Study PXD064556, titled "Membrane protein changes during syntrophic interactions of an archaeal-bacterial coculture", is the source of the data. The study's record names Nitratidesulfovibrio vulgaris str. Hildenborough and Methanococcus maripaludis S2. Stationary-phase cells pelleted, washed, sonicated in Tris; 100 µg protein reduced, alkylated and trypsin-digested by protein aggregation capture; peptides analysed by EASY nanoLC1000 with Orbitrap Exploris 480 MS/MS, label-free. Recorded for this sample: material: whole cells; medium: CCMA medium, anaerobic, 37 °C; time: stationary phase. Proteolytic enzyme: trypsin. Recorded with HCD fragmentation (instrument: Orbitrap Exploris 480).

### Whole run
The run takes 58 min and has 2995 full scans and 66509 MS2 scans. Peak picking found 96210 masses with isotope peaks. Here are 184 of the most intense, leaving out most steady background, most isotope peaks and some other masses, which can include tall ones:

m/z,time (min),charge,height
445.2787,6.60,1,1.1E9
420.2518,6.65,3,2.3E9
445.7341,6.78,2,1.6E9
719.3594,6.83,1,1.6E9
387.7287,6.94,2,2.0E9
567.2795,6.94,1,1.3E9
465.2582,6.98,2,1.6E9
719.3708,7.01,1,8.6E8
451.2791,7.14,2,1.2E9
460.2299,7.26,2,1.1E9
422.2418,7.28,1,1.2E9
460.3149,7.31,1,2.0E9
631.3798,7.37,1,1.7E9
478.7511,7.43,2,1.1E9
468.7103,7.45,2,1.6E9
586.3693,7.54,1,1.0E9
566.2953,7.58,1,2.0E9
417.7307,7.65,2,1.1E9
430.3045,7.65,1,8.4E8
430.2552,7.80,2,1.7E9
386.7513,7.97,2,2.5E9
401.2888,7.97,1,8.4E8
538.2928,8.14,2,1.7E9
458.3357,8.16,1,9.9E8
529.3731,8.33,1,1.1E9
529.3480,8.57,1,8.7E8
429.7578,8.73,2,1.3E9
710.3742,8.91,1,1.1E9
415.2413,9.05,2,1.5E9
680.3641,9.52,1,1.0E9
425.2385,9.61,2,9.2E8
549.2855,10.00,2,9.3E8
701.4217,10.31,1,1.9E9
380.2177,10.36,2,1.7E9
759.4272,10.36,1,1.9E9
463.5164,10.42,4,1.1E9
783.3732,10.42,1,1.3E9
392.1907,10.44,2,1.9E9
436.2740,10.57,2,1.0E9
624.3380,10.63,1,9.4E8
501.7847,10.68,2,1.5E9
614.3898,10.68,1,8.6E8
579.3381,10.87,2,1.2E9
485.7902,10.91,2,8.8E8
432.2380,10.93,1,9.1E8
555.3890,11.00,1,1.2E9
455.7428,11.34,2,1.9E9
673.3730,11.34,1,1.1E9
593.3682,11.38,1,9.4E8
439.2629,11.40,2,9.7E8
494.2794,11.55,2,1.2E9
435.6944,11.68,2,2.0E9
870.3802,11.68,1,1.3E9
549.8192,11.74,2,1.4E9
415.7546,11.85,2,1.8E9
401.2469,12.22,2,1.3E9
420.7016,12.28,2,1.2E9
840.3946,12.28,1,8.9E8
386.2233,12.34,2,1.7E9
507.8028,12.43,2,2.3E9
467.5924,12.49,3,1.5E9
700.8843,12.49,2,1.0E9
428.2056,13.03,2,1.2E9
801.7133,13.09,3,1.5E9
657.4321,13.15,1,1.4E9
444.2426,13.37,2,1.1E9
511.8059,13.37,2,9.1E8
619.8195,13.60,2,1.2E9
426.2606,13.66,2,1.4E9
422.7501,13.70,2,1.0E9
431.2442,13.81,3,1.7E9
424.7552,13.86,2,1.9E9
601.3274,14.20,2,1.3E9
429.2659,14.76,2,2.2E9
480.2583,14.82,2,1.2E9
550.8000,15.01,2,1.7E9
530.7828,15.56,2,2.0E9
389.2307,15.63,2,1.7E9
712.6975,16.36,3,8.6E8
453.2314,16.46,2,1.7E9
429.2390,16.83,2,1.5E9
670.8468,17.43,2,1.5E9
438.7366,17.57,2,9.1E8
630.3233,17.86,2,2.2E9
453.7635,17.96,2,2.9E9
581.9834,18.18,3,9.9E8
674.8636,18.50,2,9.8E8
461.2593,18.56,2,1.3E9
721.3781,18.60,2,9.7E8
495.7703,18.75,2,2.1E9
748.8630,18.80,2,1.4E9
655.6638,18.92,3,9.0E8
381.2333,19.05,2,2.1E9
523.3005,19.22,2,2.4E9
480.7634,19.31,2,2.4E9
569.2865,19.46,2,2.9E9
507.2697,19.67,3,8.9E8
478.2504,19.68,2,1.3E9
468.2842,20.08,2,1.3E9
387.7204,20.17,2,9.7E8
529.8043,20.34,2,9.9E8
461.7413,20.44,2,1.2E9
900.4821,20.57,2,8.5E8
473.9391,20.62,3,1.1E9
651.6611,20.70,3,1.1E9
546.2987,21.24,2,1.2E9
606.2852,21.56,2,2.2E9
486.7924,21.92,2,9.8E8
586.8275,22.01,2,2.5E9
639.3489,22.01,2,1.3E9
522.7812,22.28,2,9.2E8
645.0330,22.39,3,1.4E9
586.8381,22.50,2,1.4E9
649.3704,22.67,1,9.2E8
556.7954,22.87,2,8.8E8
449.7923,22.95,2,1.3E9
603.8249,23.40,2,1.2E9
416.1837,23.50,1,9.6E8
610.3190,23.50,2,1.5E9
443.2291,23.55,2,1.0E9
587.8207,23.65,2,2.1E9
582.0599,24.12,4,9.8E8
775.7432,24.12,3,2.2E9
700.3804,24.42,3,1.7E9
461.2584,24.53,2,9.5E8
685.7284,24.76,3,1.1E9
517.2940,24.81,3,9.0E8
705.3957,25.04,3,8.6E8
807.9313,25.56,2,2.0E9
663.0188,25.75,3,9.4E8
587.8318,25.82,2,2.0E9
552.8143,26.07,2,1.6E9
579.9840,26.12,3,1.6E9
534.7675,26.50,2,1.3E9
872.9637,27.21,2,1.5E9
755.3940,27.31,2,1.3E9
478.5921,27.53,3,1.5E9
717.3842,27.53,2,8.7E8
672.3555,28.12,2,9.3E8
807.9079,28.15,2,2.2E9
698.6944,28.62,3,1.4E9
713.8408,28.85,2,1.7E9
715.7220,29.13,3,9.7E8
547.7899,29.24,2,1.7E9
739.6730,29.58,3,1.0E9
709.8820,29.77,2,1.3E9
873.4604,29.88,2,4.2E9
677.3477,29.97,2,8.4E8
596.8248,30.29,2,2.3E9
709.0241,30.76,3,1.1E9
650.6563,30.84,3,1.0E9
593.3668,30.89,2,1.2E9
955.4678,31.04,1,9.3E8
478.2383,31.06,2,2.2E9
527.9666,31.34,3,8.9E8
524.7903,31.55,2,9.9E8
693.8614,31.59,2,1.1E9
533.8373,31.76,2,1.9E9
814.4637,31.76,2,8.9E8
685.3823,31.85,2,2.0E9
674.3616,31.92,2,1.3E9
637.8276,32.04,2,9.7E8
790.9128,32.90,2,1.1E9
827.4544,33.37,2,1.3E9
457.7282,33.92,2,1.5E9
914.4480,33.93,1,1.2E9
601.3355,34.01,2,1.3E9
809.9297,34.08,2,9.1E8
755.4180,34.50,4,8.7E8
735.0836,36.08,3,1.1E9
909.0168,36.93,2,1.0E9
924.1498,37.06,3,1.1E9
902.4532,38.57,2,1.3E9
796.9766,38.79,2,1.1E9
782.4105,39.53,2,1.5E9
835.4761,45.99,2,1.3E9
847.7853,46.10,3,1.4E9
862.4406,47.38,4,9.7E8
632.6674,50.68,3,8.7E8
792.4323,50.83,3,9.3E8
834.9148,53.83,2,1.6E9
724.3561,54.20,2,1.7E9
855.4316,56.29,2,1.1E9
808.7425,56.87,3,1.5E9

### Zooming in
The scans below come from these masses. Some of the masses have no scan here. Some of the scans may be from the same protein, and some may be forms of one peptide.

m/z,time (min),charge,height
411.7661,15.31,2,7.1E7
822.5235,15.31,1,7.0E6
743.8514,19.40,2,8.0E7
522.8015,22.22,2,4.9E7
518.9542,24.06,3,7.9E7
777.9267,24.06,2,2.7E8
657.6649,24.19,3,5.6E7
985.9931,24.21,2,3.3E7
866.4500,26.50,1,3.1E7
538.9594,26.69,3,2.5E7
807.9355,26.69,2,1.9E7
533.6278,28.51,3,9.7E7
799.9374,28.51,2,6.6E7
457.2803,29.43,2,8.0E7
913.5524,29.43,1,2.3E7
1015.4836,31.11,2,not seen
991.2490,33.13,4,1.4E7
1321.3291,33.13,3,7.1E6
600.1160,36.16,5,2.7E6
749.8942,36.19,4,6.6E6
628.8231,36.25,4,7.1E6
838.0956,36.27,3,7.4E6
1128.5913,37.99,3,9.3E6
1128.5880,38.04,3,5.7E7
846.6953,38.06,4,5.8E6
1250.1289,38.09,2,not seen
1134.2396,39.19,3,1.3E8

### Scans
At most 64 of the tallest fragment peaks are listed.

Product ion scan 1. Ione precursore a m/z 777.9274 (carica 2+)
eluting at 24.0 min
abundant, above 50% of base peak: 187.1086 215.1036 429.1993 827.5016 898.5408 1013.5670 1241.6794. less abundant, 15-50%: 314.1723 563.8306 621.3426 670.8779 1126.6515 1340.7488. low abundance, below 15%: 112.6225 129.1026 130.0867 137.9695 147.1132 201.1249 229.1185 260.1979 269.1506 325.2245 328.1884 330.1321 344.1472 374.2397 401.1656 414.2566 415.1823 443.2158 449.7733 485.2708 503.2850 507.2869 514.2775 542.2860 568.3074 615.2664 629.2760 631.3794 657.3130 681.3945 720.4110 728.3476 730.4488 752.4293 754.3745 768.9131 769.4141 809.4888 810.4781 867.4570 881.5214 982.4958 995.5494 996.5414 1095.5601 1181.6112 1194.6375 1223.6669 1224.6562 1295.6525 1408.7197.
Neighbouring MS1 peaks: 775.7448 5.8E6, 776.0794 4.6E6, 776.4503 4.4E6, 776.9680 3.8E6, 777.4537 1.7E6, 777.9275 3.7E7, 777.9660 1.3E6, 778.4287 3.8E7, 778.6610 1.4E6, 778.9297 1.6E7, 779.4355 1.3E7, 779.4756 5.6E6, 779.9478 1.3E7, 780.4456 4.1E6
Best match: DVVDIDAPVKENLK
Conf.: 99%
Also possible: none in contention
What each peak is: b2 (215.10), y9 (1013.57), y7 (827.50), b4 (429.20), a2 (187.11), y11 (1241.68), y8 (898.54), y12++ (670.88), y11++ (621.34), y10 (1126.65), b3 (314.17), y10++ (563.83), y12 (1340.75), int(VDID) (443.22), int(PVKENL) (681.39), y5 (631.38), y1 (147.11), y4 (503.29), y8++ (449.77), int(DID) (344.15), b5 (542.29), y1-H2O (129.10), p-NH3++ (769.41), b6 (657.31), int(PVK) (325.22), y3 (374.24), b12 (1295.65), p-H2O++ (768.91), y9++ (507.29), y9-NH3 (996.54), y7++ (414.26), y7-NH3 (810.48), y13++ (720.41), int(DI) (229.12), b7 (728.35), int(DI-CO) (201.12), y6 (730.45), y9-H2O (995.55), y11-NH3 (1224.66), y2 (260.20), y1-NH3 (130.09), b11 (1181.61), int(PVKEN) (568.31), y11-H2O (1223.67), y4-H2O (485.27), y7-H2O (809.49), int(VDI) (328.19), int(DIDA) (415.18)

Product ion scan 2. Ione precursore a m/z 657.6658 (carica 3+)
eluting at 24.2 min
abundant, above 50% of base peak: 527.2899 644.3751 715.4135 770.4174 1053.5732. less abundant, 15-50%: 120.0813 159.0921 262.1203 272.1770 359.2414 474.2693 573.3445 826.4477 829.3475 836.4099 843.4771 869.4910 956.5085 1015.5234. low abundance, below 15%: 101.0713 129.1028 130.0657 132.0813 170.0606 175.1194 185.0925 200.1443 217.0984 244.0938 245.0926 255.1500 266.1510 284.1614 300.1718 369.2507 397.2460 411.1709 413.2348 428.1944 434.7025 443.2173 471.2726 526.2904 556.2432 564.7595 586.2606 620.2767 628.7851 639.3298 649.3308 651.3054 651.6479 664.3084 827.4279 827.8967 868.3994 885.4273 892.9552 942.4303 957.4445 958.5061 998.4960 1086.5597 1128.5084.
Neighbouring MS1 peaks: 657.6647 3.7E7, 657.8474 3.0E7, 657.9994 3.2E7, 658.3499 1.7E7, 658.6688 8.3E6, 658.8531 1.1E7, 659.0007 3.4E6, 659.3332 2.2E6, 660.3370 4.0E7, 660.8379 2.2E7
Best match: WLGKGNNDAGDQAAVDALR
Conf.: 99%
Also possible: none in contention
What each peak is: y6 (644.38), y7 (715.41), a2 (272.18), y5 (573.34), y4 (474.27), imm W (159.09), y10 (1015.52), y8 (843.48), y3 (359.24), y17++ (836.41), y8-NH3 (826.45), y1 (175.12), b8-NH3++ (434.70), b2 (300.17), b11++ (564.76), b11 (1128.51), imm Q (101.07), y8-H2O++ (413.23), y9 (958.51), b8 (885.43), b8++ (443.22), y18++ (892.96), y17-NH3++ (827.90), b11-NH3++ (556.24), int(DQ) (244.09), y11 (1086.56), b8-NH3 (868.40), b12-NH3++ (620.28), b13++ (664.31), y10-NH3 (998.50), b12++ (628.79), b6-NH3 (639.33)
Apparently also in the isolation window: FNPSVIEGPAGAR (2+, m/z 657.85): b2 (262.12), y5 (471.27), y8 (770.42), y9 (869.49), y11 (1053.57)

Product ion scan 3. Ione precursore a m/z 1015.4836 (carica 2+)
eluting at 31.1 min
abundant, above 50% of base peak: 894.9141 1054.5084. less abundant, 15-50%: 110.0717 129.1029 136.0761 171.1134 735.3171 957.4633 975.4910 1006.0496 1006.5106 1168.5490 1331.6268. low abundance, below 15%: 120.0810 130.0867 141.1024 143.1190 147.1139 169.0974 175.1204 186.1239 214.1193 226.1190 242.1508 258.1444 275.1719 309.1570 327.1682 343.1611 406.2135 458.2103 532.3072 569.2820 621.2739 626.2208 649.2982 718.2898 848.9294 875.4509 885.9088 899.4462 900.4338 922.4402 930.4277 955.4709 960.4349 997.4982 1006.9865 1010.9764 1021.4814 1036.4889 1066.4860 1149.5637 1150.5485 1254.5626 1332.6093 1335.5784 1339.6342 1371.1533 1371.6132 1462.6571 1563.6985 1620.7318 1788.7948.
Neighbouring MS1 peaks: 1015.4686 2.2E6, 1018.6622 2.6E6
Best match: GIAPAGTMYNPGPSFYMQK
Conf.: 99%
Also possible: none in contention
What each peak is: y9 (1054.51), y16++ (894.91), y1-H2O (129.10), y10 (1168.55), y11 (1331.63), imm Y (136.08), y8 (957.46), b2 (171.11), y17++ (930.43), y7 (900.43), y4 (569.28), a2 (143.12), y1 (147.11), p-NH3++ (1006.99), int(AP) (169.10), b3 (242.15), imm F (120.08), y16-H2O++ (885.91), int(PAG) (226.12), y12 (1462.66), y1-NH3 (130.09), int(PAGTM) (458.21), int(AP-CO) (141.10), y14 (1620.73), y13 (1563.70), int(PAGT) (327.17), y2-NH3 (258.14), y9-H2O (1036.49), y2 (275.17), y3 (406.21), int(PAGTMY) (621.27), int(PGPSFY) (649.30), y16 (1788.79), y10-H2O (1150.55)

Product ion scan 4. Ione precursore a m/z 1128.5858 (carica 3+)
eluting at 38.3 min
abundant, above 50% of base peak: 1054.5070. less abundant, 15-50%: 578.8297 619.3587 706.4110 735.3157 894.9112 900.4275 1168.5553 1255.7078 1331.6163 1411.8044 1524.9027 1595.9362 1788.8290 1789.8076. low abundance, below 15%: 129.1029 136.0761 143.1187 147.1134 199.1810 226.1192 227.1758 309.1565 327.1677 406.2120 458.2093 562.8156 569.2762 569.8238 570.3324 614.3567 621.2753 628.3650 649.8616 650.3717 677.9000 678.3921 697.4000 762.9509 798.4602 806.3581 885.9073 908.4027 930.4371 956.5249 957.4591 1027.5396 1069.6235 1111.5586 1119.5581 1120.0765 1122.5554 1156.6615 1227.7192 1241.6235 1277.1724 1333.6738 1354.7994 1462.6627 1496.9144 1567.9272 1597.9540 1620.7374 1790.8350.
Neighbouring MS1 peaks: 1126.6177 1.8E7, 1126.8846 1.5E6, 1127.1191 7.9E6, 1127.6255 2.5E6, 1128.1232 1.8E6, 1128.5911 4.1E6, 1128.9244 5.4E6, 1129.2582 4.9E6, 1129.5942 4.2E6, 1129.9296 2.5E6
Compared with scan 3, this peptide measures about 1353.78 Da heavier. Recurring here: that scan's y9, y10, y11, y12, y14, y16, y16++ and y17++. Shifted by that mass: that scan's b2 to 1524.90 (b15 here), b3 to 1595.94 (b16 here).
Best match: LLAYGRPNAISVVGIAPAGTMYNPGPSFYMQK
Conf.: 99%
Also possible: none in contention
What each peak is: y9 (1054.51), b16 (1595.94), b14++ (706.41), y16++ (894.91), b14 (1411.80), y16 (1788.83), b11++ (578.83), b12-H2O++ (619.36), y10 (1168.56), b15 (1524.90), y7 (900.43), b12 (1255.71), y11 (1331.62), y1-H2O (129.10), b11-H2O++ (569.82), b10 (1069.62), b11 (1156.66), y4 (569.28), b13 (1354.80), y17++ (930.44), y8 (957.46), b12++ (628.37), b13++ (677.90), b2 (227.18), y3 (406.21), a2 (199.18), b9 (956.52), imm Y (136.08), int(PAGT) (327.17), y16-H2O++ (885.91), int(PAG) (226.12), y12 (1462.66), y1 (147.11), y14 (1620.74), int(PAGTM) (458.21), y24-NH3++ (1241.62), b14-H2O++ (697.40), b15++ (762.95), int(PAGTMY) (621.28), b16++ (798.46)

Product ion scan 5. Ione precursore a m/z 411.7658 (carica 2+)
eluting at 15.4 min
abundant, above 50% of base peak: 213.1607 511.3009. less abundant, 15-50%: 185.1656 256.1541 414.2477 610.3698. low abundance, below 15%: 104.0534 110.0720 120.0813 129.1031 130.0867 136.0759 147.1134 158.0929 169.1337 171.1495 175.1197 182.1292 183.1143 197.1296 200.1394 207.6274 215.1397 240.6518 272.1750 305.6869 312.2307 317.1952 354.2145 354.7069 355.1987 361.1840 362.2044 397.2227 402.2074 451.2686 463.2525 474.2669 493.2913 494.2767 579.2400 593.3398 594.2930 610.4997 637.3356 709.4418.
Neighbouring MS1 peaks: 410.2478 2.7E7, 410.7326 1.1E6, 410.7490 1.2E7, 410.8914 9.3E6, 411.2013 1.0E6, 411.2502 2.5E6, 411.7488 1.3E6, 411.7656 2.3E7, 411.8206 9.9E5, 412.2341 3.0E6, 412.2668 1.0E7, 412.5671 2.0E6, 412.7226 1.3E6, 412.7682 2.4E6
Best match: LVVPPAAR
Conf.: 99%
Also possible: none in contention
What each peak is: y5 (511.30), b2 (213.16), y6 (610.37), y5++ (256.15), a2 (185.17), y4 (414.25), y1 (175.12), int(VP) (197.13), y5-NH3 (494.28), y7 (709.44), int(VP-CO) (169.13), y4++ (207.63), y6++ (305.69), b3 (312.23), y4-NH3 (397.22), y3 (317.20), y6-NH3 (593.34), y1-NH3 (158.09)

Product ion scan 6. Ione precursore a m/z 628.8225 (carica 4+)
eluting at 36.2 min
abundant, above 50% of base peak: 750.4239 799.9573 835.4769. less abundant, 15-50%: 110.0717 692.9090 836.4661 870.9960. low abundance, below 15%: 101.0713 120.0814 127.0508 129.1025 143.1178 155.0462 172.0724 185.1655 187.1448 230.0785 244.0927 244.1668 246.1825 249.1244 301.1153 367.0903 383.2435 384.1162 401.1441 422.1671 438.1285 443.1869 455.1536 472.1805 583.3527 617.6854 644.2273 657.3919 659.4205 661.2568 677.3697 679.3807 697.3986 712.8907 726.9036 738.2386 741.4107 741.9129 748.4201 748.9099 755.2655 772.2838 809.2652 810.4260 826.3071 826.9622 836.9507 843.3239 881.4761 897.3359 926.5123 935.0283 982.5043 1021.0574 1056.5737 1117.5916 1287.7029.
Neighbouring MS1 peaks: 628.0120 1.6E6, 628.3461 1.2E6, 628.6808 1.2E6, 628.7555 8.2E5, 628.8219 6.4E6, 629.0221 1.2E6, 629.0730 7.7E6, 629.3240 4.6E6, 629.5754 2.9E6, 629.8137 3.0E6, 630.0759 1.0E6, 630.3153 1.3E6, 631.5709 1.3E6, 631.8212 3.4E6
Best match: GNNDAGDQAAVDALRLSFNSLHVK
Conf.: 99%
Also possible: none in contention
What each peak is: y13++ (750.42), y15++ (835.48), y14++ (799.96), y16++ (871.00), y12++ (692.91), imm H (110.07), b2 (172.07), imm F (120.08), y19++ (1021.06), y11++ (657.39), imm Q (101.07), b8 (772.28), int(NDA) (301.12), y3 (383.24), y17-NH3++ (926.51), b9-NH3 (826.31), int(ND) (230.08), y17++ (935.03), int(DQ) (244.09), b9 (843.32), b4 (401.14), b7 (644.23), b10-NH3 (897.34), y1-H2O (129.10), y13-NH3++ (741.91), b8-NH3 (755.27), b4-NH3 (384.12), b2-NH3 (155.05), y15-NH3++ (826.96), b5-NH3 (455.15), y6 (697.40), y20++ (1056.57), y2 (246.18), y5 (583.35), y13-H2O++ (741.41), b5 (472.18)

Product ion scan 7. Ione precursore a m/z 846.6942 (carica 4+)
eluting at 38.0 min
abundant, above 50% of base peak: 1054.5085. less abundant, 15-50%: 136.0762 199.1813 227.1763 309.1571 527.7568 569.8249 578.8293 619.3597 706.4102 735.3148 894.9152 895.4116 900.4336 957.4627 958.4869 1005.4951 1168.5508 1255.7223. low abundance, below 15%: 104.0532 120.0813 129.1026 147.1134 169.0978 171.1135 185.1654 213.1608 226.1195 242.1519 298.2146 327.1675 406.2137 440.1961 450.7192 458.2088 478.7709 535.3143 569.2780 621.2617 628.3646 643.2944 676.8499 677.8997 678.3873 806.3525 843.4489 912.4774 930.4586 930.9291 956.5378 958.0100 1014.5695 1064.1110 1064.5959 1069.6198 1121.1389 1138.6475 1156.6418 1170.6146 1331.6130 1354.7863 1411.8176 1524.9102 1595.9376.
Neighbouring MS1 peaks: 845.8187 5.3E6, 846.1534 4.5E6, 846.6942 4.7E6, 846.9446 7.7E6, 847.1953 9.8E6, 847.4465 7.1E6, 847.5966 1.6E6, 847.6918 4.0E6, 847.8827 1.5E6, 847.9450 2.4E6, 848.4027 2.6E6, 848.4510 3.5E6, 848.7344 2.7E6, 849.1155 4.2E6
Same neutral mass as scan 4, at another charge and at about the same time. Shared peaks include scan 4's y3, y4, y7, y8, y9, y10, y11 and y16++.
Best match: LLAYGRPNAISVVGIAPAGTMYNPGPSFYMQK
Conf.: 99%
Also possible: none in contention
What each peak is: y9 (1054.51), y9++ (527.76), imm Y (136.08), y16++ isotope (895.41), y7 (900.43), a2 (199.18), y16++ (894.92), b2 (227.18), y8 (957.46), b11-H2O++ (569.82), y10 (1168.55), b14++ (706.41), b12-H2O++ (619.36), b12 (1255.72), b11++ (578.83), y1-H2O (129.10), b14 (1411.82), int(PAGT) (327.17), b9 (956.54), b10 (1069.62), b11-H2O (1138.65), b16 (1595.94), y4 (569.28), imm F (120.08), y11 (1331.61), imm M (104.05), int(AP) (169.10), y3 (406.21), b12++ (628.36), int(PAG) (226.12), b3 (298.21), y7++ (450.72), b13++ (677.90), y1 (147.11), b10++ (535.31), int(GI) (171.11), b9++ (478.77), int(GIA) (242.15), int(PAGTM) (458.21), b13 (1354.79), b15 (1524.91)

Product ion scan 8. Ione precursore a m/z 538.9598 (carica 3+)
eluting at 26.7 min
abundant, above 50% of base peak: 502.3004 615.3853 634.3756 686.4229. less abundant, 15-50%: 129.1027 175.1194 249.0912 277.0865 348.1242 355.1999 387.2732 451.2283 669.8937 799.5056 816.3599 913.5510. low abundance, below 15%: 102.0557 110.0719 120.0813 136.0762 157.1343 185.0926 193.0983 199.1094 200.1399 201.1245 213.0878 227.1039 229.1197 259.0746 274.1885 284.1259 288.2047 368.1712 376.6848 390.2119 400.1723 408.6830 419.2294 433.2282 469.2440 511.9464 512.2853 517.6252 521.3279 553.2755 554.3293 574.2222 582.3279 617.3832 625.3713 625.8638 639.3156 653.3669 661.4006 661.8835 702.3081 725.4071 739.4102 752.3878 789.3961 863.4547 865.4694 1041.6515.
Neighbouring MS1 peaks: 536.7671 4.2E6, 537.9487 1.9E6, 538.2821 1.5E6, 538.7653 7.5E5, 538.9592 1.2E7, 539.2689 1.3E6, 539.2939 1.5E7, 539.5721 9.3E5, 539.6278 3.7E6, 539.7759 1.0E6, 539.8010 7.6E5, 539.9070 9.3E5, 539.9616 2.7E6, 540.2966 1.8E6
Best match: M(ox)EAPEKNLALDLVR
Conf.: 99%
Also possible: none in contention
What each peak is: y5 (615.39), y6 (686.42), y4 (502.30), y11++ (634.38), b3 (348.12), b2 (277.09), y3 (387.27), y12++ (669.89), y8 (913.55), y7 (799.51), y1 (175.12), a2 (249.09), int(PEK) (355.20), b7 (816.36), b3-CH4SO (284.13), y9++ (521.33), p-CH4SO+++ (517.63), int(PEKNLA) (653.37), int(PE) (227.10), y11-NH3++ (625.86), y9 (1041.65), b2-H2O (259.07), y11-H2O++ (625.37), int(PEKN) (469.24), b5 (574.22), int(PEKNL) (582.33), b2-CH4SO (213.09), imm E (102.06), y2 (274.19), b7++ (408.68), int(PE-CO) (199.11), int(LD) (229.12), b7-NH3++ (400.17), y13-H2O++ (725.41), int(LD-CO) (201.12)

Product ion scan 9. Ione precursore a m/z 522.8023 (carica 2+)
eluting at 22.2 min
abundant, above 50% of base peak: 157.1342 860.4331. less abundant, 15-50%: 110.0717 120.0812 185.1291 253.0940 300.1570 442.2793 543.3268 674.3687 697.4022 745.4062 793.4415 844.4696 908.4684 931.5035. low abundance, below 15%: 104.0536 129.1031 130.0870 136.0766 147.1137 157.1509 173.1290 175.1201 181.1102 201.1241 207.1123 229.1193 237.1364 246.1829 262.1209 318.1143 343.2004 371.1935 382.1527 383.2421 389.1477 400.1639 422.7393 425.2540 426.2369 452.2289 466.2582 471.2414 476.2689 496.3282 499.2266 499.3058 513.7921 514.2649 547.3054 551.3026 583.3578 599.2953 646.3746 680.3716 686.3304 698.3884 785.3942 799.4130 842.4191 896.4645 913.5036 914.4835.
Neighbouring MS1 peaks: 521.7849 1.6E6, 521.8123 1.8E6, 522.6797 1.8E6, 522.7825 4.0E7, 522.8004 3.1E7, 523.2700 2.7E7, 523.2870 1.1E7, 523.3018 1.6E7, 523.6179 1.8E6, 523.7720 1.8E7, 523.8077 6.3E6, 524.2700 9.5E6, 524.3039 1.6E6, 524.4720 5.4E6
Relative to scan 6, this peptide measures about 1467.67 Da lighter. The peaks in common include scan 6's y2, y3, y5 and y6.
Best match: LSFNSLHVK
Conf.: 90%
Also possible: none in contention
What each peak is: y8 (931.50), imm H (110.07), y7 (844.47), y6 (697.40), imm F (120.08), a2 (173.13), y5 (583.36), b2 (201.12), y7++ (422.74), y8++ (466.26), y3 (383.24), y1 (147.11), y2 (246.18), y6-NH3 (680.37), y4 (496.33), y8-NH3 (914.48), y1-NH3 (130.09), y1-H2O (129.10), int(NSLH) (452.23), b7 (799.41), p-H2O++ (513.79)
Apparently also in the isolation window: AIDAMTPIGR (2+, m/z 522.78): y1 (175.12), b2 (185.13), b3 (300.16), b4 (371.19), y4 (442.28), y5 (543.33), y6 (674.37), y7 (745.41), y8 (860.43)

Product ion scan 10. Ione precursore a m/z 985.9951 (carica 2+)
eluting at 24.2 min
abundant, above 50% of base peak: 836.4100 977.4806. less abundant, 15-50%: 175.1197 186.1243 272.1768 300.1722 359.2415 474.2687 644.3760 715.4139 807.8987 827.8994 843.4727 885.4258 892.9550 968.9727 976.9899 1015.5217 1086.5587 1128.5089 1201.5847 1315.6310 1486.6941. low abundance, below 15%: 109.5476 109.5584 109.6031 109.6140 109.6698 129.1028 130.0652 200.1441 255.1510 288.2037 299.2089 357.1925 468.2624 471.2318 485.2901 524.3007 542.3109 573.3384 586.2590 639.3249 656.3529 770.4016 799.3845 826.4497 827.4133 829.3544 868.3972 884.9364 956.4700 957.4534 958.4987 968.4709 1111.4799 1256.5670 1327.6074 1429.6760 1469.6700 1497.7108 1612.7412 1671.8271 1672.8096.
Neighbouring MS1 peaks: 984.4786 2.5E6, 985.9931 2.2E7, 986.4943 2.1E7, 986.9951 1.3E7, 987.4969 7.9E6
The same neutral mass as scan 2, at another charge and at about the same time. The peaks in common include scan 2's y6, y7, y8, y9, y10, y11, y17++ and y18++.
Best match: WLGKGNNDAGDQAAVDALR
Conf.: 99%
Also possible: none in contention
What each peak is: y17++ (836.41), p-NH3++ (977.48), y15 (1486.69), y3 (359.24), y11 (1086.56), y8 (843.47), a2 (272.18), y10 (1015.52), int(GK) (186.12), y16++ (807.90), y4 (474.27), y18++ (892.96), y6 (644.38), p-H2O++ (976.99), y1 (175.12), y12 (1201.58), b8 (885.43), y17-NH3++ (827.90), y13 (1315.63), b2 (300.17), y7 (715.41), b11 (1128.51), y5 (573.34), y14 (1429.68), b3 (357.19), b4 (485.29), b5 (542.31), y9 (958.50), b6 (656.35), b7 (770.40), b4-NH3 (468.26), b9 (956.47), b16 (1612.74), b15 (1497.71), b8-NH3 (868.40), y15-NH3 (1469.67), y2 (288.20), int(LGK) (299.21), y8-NH3 (826.45), b11-NH3 (1111.48), b12 (1256.57), b5-H2O (524.30), b6-NH3 (639.32), b13 (1327.61), y16-NH3++ (799.38)

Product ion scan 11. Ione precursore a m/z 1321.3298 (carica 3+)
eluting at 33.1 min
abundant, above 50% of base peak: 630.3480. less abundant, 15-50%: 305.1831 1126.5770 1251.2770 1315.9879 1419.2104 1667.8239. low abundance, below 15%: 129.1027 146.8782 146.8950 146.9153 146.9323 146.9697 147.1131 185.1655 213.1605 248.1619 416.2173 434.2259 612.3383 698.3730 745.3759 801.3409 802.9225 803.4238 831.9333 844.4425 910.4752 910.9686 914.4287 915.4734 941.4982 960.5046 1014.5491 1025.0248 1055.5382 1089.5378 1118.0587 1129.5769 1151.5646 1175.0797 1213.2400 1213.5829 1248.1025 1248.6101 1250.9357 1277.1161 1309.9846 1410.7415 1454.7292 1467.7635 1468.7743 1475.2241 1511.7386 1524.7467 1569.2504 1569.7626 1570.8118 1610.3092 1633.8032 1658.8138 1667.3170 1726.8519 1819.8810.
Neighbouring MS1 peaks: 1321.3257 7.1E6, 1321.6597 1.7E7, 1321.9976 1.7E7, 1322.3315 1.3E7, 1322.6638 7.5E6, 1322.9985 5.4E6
Best match: VIIGEGEKDNAPMLFNGEEVGTGHGPALDVAVDPVEGTK
Conf.: 99%
Also possible: none in contention
What each peak is: y6 (630.35), y3 (305.18), b11 (1126.58), y7 (745.38), y4 (434.23), b2 (213.16), b14 isotope (1468.77), b14 (1467.76), y10 (1014.55), b9 (941.50), a2 (185.17), y9 (915.47), y14 (1410.74), y16++ isotope (803.42), b10 (1055.54), y11 (1129.58), y6-H2O (612.34), y1-H2O (129.10), b24++ (1248.10), b7 (698.37), y8 (844.44), y1 (147.11), y16++ (802.92), y2 (248.16), y4-H2O (416.22)

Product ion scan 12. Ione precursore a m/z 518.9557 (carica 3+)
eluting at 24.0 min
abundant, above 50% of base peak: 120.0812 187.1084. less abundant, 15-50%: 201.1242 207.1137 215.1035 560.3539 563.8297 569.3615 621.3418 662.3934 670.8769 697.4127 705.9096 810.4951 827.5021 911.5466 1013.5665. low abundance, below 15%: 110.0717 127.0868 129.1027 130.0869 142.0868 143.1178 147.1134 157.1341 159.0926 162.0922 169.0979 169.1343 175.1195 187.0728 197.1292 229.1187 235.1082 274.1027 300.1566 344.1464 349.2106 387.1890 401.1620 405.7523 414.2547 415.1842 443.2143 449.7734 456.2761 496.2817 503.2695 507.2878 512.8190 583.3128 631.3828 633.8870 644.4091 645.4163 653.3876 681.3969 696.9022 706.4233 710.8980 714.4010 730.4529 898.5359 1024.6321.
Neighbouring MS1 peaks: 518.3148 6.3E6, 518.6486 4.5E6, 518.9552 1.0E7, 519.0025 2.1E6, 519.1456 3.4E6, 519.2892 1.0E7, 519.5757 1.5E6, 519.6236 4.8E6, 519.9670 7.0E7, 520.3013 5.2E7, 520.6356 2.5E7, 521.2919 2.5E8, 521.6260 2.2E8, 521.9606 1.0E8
The same neutral mass as scan 1, at another charge and at about the same time. Shared peaks include scan 1's y7++, y8, y8++, y9, y9++, y10++, y11++ and y12++.
Best match: DVVDIDAPVKENLK
Conf.: 99%
Also possible: none in contention
What each peak is: a2 (187.11), y7 (827.50), b2 (215.10), y11++ (621.34), y12++ (670.88), y9 (1013.57), y10++ (563.83), y8++ (449.77), int(DID) (344.15), y1-H2O (129.10), y8 (898.54), y7++ (414.25), y9++ (507.29), y5 (631.38), int(IDA) (300.16), y1 (147.11), int(PVKENL) (681.40), int(VDID) (443.21), int(DIDA) (415.18), y6 (730.45), y1-NH3 (130.09)

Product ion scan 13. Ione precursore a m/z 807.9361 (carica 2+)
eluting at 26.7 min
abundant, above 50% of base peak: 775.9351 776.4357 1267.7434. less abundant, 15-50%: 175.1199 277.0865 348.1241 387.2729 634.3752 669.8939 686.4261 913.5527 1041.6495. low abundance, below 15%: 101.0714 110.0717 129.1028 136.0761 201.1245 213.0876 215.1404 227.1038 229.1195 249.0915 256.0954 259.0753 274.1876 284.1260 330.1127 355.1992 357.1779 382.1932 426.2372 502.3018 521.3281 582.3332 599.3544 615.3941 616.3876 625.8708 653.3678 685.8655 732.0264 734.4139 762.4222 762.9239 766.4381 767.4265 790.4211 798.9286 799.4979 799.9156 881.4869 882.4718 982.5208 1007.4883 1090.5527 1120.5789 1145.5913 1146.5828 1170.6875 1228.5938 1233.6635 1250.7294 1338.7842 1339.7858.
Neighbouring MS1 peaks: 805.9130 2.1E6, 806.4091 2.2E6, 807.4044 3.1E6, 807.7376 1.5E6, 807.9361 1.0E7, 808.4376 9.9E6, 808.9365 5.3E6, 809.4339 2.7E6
The same neutral mass as scan 8, in a different charge state and at about the same time. Recurring here: scan 8's y4, y6, y7, y8, y9, y9++, y11++ and y12++.
Best match: M(ox)EAPEKNLALDLVR
Conf.: 99%
Also possible: none in contention
What each peak is: p-CH4SO++ isotope (776.44), p-CH4SO++ (775.94), y11 (1267.74), b3 (348.12), y11++ (634.38), y12++ (669.89), b2 (277.09), y8 (913.55), y3 (387.27), y6 (686.43), y1 (175.12), y9 (1041.65), int(PEK) (355.20), y7 (799.50), b3-CH4SO (284.13), y12 isotope (1339.79), y12 (1338.78), b2-H2O (259.08), int(PE) (227.10), y10 (1170.69), y4 (502.30), b2-CH4SO (213.09), a2 (249.09), int(LD-CO) (201.12), y9++ (521.33), p-H2O++ (798.93), b11 (1228.59), b3-H2O (330.11), int(PEKNLA) (653.37), y13++ (734.41), int(APEK) (426.24), int(LD) (229.12), y11-NH3 (1250.73), y2 (274.19)

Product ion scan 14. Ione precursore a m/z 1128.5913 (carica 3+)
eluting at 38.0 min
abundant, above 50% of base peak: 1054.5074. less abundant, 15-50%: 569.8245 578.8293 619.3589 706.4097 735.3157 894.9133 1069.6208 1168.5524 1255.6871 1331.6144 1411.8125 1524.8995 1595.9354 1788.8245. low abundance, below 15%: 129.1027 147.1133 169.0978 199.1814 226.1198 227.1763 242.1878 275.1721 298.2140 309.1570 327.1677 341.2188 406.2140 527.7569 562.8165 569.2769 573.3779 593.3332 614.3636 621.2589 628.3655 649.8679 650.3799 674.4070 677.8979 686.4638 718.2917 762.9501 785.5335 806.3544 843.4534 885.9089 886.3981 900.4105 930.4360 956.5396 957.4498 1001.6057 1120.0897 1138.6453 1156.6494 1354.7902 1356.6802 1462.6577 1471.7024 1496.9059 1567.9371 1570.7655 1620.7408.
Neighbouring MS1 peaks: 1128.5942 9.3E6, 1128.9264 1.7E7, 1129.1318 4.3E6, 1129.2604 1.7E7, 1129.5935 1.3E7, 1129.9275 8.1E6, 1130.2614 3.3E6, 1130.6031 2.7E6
The same neutral mass as scan 7, at another charge and at about the same time. Shared peaks include that scan's y3, y4, y8, y9, y9++, y10, y11 and y16++.
Best match: LLAYGRPNAISVVGIAPAGTMYNPGPSFYMQK
Conf.: 99%
Also possible: none in contention
What each peak is: y9 (1054.51), b16 (1595.94), b14++ (706.41), y16++ (894.91), b12-H2O++ (619.36), y16 (1788.82), b14 (1411.81), b11++ (578.83), y10 (1168.55), b15 (1524.90), b11-H2O++ (569.82), y11 (1331.61), b10 (1069.62), b13 (1354.79), y8 (957.45), y4 (569.28), y17++ (930.44), b11 (1156.65), b13++ (677.90), y30-NH3++ (1570.77), y3 (406.21), b2 (227.18), b12++ (628.37), a2 (199.18), y1-H2O (129.10), b9 (956.54), y9++ (527.76), int(PAGT) (327.17), y16-H2O++ (885.91), a16 (1567.94), a15 (1496.91), y16-NH3++ (886.40), b3 (298.21), b6 (674.41), y1 (147.11), b11-H2O (1138.65), y12 (1462.66), int(AP) (169.10), y2 (275.17), b15++ (762.95), int(PAG) (226.12), int(VGIA) (341.22), y14 (1620.74)

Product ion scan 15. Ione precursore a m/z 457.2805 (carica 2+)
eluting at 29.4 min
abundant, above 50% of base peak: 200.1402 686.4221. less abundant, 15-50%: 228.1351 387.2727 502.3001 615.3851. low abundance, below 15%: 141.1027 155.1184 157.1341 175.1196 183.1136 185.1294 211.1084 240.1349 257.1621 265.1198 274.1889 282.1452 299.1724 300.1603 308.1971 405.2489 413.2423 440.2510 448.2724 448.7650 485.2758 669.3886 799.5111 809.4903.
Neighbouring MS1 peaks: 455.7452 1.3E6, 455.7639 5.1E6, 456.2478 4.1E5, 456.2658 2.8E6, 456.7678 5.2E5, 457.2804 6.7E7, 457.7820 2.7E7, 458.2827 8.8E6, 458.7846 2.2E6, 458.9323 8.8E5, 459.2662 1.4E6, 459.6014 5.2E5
Against scan 8, the neutral mass is about 701.31 Da lighter. The peaks in common include that scan's y1, y2, y3, y4, y5, y6 and y7.
Best match: NLALDLVR
Conf.: 99%
Also possible: none in contention
What each peak is: y6 (686.42), a2 (200.14), y5 (615.39), b2 (228.14), y4 (502.30), y3 (387.27), b3 (299.17), y1 (175.12), b3-NH3 (282.15), y7 (799.51), b2-NH3 (211.11), y5++ (308.20), int(LA-CO) (157.13), y2 (274.19), y2-NH3 (257.16), p-NH3++ (448.77), int(LA) (185.13), int(LALD) (413.24), y4-NH3 (485.28), p-H2O++ (448.27)

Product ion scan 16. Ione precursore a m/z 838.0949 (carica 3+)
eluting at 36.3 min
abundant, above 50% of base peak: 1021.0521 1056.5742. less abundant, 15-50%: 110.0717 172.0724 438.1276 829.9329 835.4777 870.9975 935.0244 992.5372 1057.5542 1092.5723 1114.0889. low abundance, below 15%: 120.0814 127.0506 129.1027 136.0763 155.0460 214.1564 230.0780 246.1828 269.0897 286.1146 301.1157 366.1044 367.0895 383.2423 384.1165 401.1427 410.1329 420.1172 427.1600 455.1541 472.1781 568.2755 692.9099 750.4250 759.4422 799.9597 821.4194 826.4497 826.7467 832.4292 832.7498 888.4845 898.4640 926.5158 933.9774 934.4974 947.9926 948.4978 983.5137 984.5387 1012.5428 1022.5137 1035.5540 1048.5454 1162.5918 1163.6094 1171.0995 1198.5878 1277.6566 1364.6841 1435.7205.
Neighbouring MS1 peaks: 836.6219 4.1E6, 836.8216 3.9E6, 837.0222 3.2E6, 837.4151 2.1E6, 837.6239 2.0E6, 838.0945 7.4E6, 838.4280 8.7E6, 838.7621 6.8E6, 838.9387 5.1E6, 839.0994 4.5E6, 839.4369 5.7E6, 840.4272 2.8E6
Same neutral mass as scan 6, at another charge and at about the same time. Recurring here: scan 6's y12++, y13++, y14++, y15++, y16++, y17++, y19++ and y20++.
Best match: GNNDAGDQAAVDALRLSFNSLHVK
Conf.: 99%
Also possible: none in contention
What each peak is: y19++ (1021.05), y20++ (1056.57), y16++ (871.00), y17++ (935.02), y15++ (835.48), y18++ (992.54), y21++ (1114.09), b2 (172.07), imm H (110.07), y14++ (799.96), y17-NH3++ (926.52), y13++ (750.43), b4-NH3 (384.12), y12++ (692.91), y19-NH3++ (1012.54), b4 (401.14), y3 (383.24), int(ND) (230.08), y22++ (1171.10), b5-NH3 (455.15), y1-H2O (129.10), b3-NH3 (269.09), int(NDA) (301.12), b2-NH3 (155.05), b5 (472.18), y2 (246.18), y22-NH3++ (1162.59), imm F (120.08), b3 (286.11)
Apparently also in the isolation window: QIASNAGFEGSIVVER (2+, m/z 838.94): y7 (759.44), y8 (888.48), y9 (1035.55), y10 (1092.57), y11 (1163.61), y12 (1277.66), y13 (1364.68), y14 (1435.72)

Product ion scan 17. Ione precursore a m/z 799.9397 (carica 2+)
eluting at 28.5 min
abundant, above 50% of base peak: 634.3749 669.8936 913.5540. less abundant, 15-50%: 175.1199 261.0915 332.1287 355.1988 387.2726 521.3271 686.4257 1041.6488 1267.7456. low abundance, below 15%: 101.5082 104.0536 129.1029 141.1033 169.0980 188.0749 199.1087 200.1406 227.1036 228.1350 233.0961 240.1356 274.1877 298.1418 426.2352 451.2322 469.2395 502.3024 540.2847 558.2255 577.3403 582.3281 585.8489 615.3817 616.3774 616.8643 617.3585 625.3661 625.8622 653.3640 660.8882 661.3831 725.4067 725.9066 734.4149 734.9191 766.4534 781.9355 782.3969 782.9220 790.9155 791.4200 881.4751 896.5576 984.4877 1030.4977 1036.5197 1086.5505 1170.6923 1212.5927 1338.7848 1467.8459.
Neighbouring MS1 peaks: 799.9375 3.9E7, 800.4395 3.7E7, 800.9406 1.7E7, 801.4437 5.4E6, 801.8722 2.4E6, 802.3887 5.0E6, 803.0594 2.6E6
Against scan 8, the neutral mass is about 15.99 Da lighter. Shared peaks include that scan's y4, y5, y6, y8, y9, y9++, y11++ and y12++. Shifted by that mass: that scan's b2 to 261.09, b3 to 332.13, b5 to 558.23.
Best match: MEAPEKNLALDLVR
Conf.: 99%
Also possible: none in contention
What each peak is: y11++ (634.37), y12++ (669.89), y8 (913.55), y11 (1267.75), b2 (261.09), y6 (686.43), y3 (387.27), y9 (1041.65), b3 (332.13), int(PEK) (355.20), y9++ (521.33), y1 (175.12), int(PE) (227.10), y5 (615.38), y10 (1170.69), a2 (233.10), p-NH3++ (791.42), y4 (502.30), y12 (1338.78), y11-NH3++ (625.86), y13++ isotope (734.92), y13++ (734.41), int(PEKNLA) (653.36), int(APEK) (426.24), y12-NH3++ (661.38), imm M (104.05), y10++ (585.85), b11 (1212.59), int(PEKN) (469.24), int(PEKNL) (582.33), int(NL-CO) (200.14), int(NL) (228.14), int(PE-CO) (199.11), int(EAP) (298.14), int(AP) (169.10), y2 (274.19), y11-H2O++ (625.37), int(AP-CO) (141.10), y13-NH3++ (725.91), b5 (558.23), y13-H2O++ (725.41), y10-NH3++ (577.34), y12-H2O++ (660.89), b9 (984.49), b10-H2O++ (540.28)

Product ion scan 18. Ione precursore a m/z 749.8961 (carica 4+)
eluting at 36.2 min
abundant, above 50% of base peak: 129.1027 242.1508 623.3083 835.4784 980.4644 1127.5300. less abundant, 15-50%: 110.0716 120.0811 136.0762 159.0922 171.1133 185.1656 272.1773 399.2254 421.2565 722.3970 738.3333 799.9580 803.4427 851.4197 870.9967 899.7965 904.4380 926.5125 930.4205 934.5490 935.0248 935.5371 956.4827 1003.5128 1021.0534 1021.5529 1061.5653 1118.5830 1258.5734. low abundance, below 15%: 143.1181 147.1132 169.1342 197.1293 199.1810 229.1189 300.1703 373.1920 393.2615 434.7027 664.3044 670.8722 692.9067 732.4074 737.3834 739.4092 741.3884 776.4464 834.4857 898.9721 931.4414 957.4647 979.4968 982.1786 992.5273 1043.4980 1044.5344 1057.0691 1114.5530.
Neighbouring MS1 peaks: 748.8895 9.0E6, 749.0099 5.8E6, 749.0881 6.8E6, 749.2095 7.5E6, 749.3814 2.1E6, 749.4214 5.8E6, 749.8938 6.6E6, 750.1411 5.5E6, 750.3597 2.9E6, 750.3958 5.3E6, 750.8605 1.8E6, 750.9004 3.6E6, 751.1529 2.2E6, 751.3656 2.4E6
Against scan 16, the neutral mass is about 484.29 Da heavier. The peaks in common include scan 16's y12++, y14++, y15++, y16++, y17++, y18++ and y19++.
Best match: WLGKGNNDAGDQAAVDALRLSFNSLHVK
Conf.: 90%
Also possible: none in contention
What each peak is: y15++ (835.48), int(AAV) (242.15), y1-H2O (129.10), y16++ (871.00), imm H (110.07), a2 (272.18), imm W (159.09), y14++ (799.96), y19++ isotope (1021.55), y19++ (1021.05), imm F (120.08), y17++ (935.02), y26+++ (899.80), y17-NH3++ (926.51), int(VDAL) (399.23), y12++ (692.91), y1 (147.11), b2 (300.17), b8-NH3++ (434.70), b13++ (664.30), y18++ (992.53)

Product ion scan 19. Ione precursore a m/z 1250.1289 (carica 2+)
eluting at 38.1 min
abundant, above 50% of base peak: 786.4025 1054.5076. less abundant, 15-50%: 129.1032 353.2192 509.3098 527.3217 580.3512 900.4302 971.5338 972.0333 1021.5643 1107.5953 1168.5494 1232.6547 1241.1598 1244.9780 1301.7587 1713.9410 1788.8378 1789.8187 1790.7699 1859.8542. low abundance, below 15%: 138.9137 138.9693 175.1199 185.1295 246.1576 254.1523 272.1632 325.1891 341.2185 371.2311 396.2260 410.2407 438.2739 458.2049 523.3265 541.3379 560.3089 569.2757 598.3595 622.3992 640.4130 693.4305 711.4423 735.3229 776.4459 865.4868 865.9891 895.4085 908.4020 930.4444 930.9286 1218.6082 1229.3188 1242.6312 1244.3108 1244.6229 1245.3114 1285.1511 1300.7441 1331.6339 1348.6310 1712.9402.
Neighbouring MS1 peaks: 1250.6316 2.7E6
Relative to scan 3, this peptide measures about 469.29 Da heavier. Recurring here: scan 3's y4, y7, y9, y10, y11 and y17++. Moved by the same mass: that scan's b2 to 640.41 (b7 here), b3 to 711.44 (b8 here).
Best match: AISVVGIAPAGTMYNPGPSFYMQK
Conf.: 90%
Also possible: none in contention
What each peak is: y9 (1054.51), b6-H2O (509.31), y16 (1788.84), b4-H2O (353.22), y1-H2O (129.10), y10 (1168.55), b6 (527.32), y17 (1859.85), y7 (900.43), b3-H2O (254.15), b4 (371.23), b3 (272.16), y11 (1331.63), y17++ (930.44), b8-H2O (693.43), b7-H2O (622.40), b2 (185.13), y4 (569.28), int(VGIA) (341.22), b8 (711.44), b7 (640.41)

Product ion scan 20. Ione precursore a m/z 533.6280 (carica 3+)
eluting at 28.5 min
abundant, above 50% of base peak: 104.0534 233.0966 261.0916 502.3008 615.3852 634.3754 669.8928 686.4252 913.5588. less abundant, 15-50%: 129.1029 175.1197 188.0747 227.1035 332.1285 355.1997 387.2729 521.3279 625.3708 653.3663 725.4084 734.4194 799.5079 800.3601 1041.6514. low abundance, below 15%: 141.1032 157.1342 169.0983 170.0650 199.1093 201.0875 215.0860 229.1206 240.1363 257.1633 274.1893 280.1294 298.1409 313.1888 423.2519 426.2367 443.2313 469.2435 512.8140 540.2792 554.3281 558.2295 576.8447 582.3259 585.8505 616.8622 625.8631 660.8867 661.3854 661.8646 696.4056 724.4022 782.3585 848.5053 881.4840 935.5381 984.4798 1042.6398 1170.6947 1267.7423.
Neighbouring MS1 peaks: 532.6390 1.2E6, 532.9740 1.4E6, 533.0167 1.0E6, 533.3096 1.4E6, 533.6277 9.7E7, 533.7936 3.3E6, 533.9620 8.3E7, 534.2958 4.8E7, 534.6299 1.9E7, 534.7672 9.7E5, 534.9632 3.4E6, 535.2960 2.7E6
The same neutral mass as scan 17, at another charge and at about the same time. Recurring here: scan 17's y9, y9++, y10, y10++, y11, y11++, y12++ and y13++.
Best match: MEAPEKNLALDLVR
Conf.: 99%
Also possible: none in contention
What each peak is: y11++ (634.38), b2 (261.09), y5 (615.39), a2 (233.10), y6 (686.43), y12++ (669.89), imm M (104.05), y4 (502.30), y8 (913.56), y3 (387.27), y7 (799.51), b3 (332.13), int(PEK) (355.20), y9++ (521.33), int(PEKNLA) (653.37), y9 (1041.65), y1 (175.12), int(PE) (227.10), y13++ (734.42), b7 (800.36), y11-H2O++ (625.37), y13-H2O++ (725.41), y11-NH3++ (625.86), y10 (1170.69), int(PEKNL) (582.33), y12-NH3++ (661.39), int(PEKN) (469.24), int(PE-CO) (199.11), int(EAP) (298.14), int(APEK) (426.24), b10-H2O++ (540.28), y10++ (585.85), y12-H2O++ (660.89), b7-H2O (782.36), y2 (274.19), b9 (984.48), int(AP-CO) (141.10), y10-H2O++ (576.84), y11+++ (423.25), y9-NH3++ (512.81), y11 (1267.74), int(AP) (169.10), y2-NH3 (257.16), b5 (558.23), int(EA) (201.09), int(LD) (229.12), int(EAP-H2O) (280.13)

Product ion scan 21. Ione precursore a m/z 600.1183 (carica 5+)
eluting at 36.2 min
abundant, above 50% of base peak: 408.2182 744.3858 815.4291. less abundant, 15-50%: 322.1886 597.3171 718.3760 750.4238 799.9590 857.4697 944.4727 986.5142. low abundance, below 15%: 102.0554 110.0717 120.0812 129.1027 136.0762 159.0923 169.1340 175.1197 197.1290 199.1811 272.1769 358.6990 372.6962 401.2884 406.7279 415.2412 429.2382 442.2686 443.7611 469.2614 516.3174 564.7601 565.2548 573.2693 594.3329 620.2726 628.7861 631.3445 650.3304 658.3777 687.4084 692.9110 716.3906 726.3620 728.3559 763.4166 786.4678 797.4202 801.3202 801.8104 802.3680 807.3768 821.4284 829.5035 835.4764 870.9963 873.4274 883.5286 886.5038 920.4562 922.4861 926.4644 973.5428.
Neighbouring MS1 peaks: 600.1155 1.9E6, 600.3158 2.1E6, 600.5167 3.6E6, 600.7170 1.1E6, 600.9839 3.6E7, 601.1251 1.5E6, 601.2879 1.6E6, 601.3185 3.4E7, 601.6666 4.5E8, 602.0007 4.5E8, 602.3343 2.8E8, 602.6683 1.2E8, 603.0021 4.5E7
Same neutral mass as scan 18, at another charge and at about the same time. The peaks in common include scan 18's y12++, y14++, y15++ and y16++.
Best match: WLGKGNNDAGDQAAVDALRLSFNSLHVK
Conf.: 90%
Also possible: none in contention
What each peak is: y13++ (750.42), y14++ (799.96), y15++ (835.48), imm F (120.08), y12++ (692.91), b11++ (564.76), imm H (110.07), y16++ (871.00), a2 (272.18), y1-H2O (129.10), imm W (159.09), b12++ (628.79), b12-NH3++ (620.27)
Apparently also in the isolation window: AIHFQFIEPSDDLLR (3+, m/z 600.99): y1 (175.12), b3 (322.19), y3 (401.29), b4 (469.26), y4 (516.32), b5 (597.32), y5 (631.34), y6 (718.38), b6 (744.39), y7 (815.43), b7 (857.47), y8 (944.47), b8 (986.51)

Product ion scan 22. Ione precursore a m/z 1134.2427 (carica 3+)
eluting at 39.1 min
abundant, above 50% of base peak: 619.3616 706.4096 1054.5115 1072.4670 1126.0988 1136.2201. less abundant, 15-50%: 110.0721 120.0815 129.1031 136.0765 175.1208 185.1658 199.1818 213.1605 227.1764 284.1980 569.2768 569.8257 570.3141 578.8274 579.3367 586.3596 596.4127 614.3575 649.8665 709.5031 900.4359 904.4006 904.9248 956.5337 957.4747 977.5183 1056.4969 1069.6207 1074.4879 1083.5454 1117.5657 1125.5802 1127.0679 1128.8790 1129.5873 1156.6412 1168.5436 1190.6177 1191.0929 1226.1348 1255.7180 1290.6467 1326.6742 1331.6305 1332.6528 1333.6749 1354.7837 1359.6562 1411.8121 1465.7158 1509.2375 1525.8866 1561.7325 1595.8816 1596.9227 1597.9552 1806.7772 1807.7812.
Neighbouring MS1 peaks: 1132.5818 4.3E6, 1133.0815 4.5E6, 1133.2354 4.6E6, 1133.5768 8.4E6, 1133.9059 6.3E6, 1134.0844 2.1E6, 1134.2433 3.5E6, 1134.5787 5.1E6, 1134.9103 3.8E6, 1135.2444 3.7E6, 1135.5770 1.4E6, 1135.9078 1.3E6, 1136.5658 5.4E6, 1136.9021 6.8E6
Best match: LLAYGRPNAISVVGIAPAGTM(ox)YNPGPSFYMQK selected as M+1
Conf.: 75%
Also possible: LLAYGRPNAISVVGIAPAGTM(ox)YN(deam)PGPSFYMQK (5%); LLAYGRPNAISVVGIAP(ox)AGTMYNPGPSFYMQK selected as M+1 (5%)
What each peak is under the best match: y9 (1054.51), b12-H2O++ (619.36), b14++ (706.41), b12 (1255.72), b11++ (578.83), y1-H2O (129.10), b11-H2O++ (569.83), b14 (1411.81), b27-H2O++ (1333.67), b2 (227.18), b10 (1069.62), y10 (1168.54), y4 (569.28), imm F (120.08), y7 (900.44), b9 (956.53), b13 (1354.78), b11 (1156.64), imm Y (136.08), a2 (199.18), b11-NH3++ (570.31), y11 (1331.63)

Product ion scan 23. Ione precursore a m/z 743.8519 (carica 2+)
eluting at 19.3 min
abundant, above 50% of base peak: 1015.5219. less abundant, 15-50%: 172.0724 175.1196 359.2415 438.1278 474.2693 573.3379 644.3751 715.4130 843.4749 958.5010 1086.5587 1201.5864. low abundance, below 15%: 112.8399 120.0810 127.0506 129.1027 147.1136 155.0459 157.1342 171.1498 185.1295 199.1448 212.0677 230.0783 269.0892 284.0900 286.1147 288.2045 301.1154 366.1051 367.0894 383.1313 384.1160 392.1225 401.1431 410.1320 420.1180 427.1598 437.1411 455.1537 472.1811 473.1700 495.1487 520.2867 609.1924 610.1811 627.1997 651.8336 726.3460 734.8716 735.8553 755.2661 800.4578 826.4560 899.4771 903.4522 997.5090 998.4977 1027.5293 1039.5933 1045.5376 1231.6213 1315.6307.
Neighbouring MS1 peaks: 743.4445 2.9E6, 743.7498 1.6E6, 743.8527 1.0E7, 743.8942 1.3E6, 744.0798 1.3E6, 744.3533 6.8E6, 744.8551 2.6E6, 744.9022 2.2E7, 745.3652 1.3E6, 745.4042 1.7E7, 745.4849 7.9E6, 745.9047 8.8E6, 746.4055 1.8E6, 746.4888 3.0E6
Against scan 2, this peptide measures about 484.29 Da lighter. Recurring here: scan 2's y4, y5, y6, y7, y8, y9, y10 and y11. Shifted by that mass: that scan's b8 to 401.14 (b4 here).
Best match: GNNDAGDQAAVDALR
Conf.: 99%
Also possible: none in contention
What each peak is: y10 (1015.52), y7 (715.41), y11 (1086.56), y6 (644.38), y8 (843.47), y4 (474.27), y5 (573.34), y3 (359.24), y9 (958.50), y12 (1201.59), y1 (175.12), b2 (172.07), b4 (401.14), b5-NH3 (455.15), b4-NH3 (384.12), b3-NH3 (269.09), int(ND) (230.08), b5 (472.18), int(NDA) (301.12), y2 (288.20), y10-NH3 (998.50), b3 (286.11), b7-NH3 (627.20), b2-NH3 (155.05), int(AL-CO) (157.13), b4-H2O (383.13), y13 (1315.63), b8-NH3 (755.27), y10-H2O (997.51), int(AL) (185.13)

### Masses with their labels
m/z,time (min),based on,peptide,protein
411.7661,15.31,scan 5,LVVPPAAR,glpX
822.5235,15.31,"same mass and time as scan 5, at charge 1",LVVPPAAR,glpX
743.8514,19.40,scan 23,GNNDAGDQAAVDALR,glpX
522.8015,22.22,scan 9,LSFNSLHVK,glpX
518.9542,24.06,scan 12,DVVDIDAPVKENLK,glpX
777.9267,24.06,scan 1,DVVDIDAPVKENLK,glpX
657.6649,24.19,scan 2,WLGKGNNDAGDQAAVDALR,glpX
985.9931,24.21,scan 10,WLGKGNNDAGDQAAVDALR,glpX
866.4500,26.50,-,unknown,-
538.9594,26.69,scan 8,M(ox)EAPEKNLALDLVR,glpX
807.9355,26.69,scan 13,M(ox)EAPEKNLALDLVR,glpX
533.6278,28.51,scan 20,MEAPEKNLALDLVR,glpX
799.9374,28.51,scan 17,MEAPEKNLALDLVR,glpX
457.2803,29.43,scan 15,NLALDLVR,glpX
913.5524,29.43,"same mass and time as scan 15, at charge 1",NLALDLVR,glpX
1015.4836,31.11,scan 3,GIAPAGTMYNPGPSFYMQK,glpX
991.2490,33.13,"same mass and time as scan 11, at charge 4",VIIGEGEKDNAPMLFNGEEVGTGHGPALDVAVDPVEGTK,glpX
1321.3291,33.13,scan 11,VIIGEGEKDNAPMLFNGEEVGTGHGPALDVAVDPVEGTK,glpX
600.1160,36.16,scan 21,WLGKGNNDAGDQAAVDALRLSFNSLHVK,glpX
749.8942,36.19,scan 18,WLGKGNNDAGDQAAVDALRLSFNSLHVK,glpX
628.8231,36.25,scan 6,GNNDAGDQAAVDALRLSFNSLHVK,glpX
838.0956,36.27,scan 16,GNNDAGDQAAVDALRLSFNSLHVK,glpX
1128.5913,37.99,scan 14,LLAYGRPNAISVVGIAPAGTMYNPGPSFYMQK,glpX
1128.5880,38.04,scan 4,LLAYGRPNAISVVGIAPAGTMYNPGPSFYMQK,glpX
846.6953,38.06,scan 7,LLAYGRPNAISVVGIAPAGTMYNPGPSFYMQK,glpX
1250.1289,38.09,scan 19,AISVVGIAPAGTMYNPGPSFYMQK,glpX
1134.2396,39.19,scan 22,LLAYGRPNAISVVGIAPAGTM(ox)YNPGPSFYMQK selected as M+1 (modification uncertain),glpX

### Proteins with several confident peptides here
- Scans 1, 2, 3, 4, 5, 6, 7, 8, 9, 10, 11, 12, 13, 14, 15, 16, 17, 18, 19, 20, 21, 22 and 23: 13 peptides of Fructose-1,6-bisphosphatase (glpX, Q72BU5, Nitratidesulfovibrio vulgaris). These scans cover residues 1-14, 26-53 and 56-148 of its 327 residues.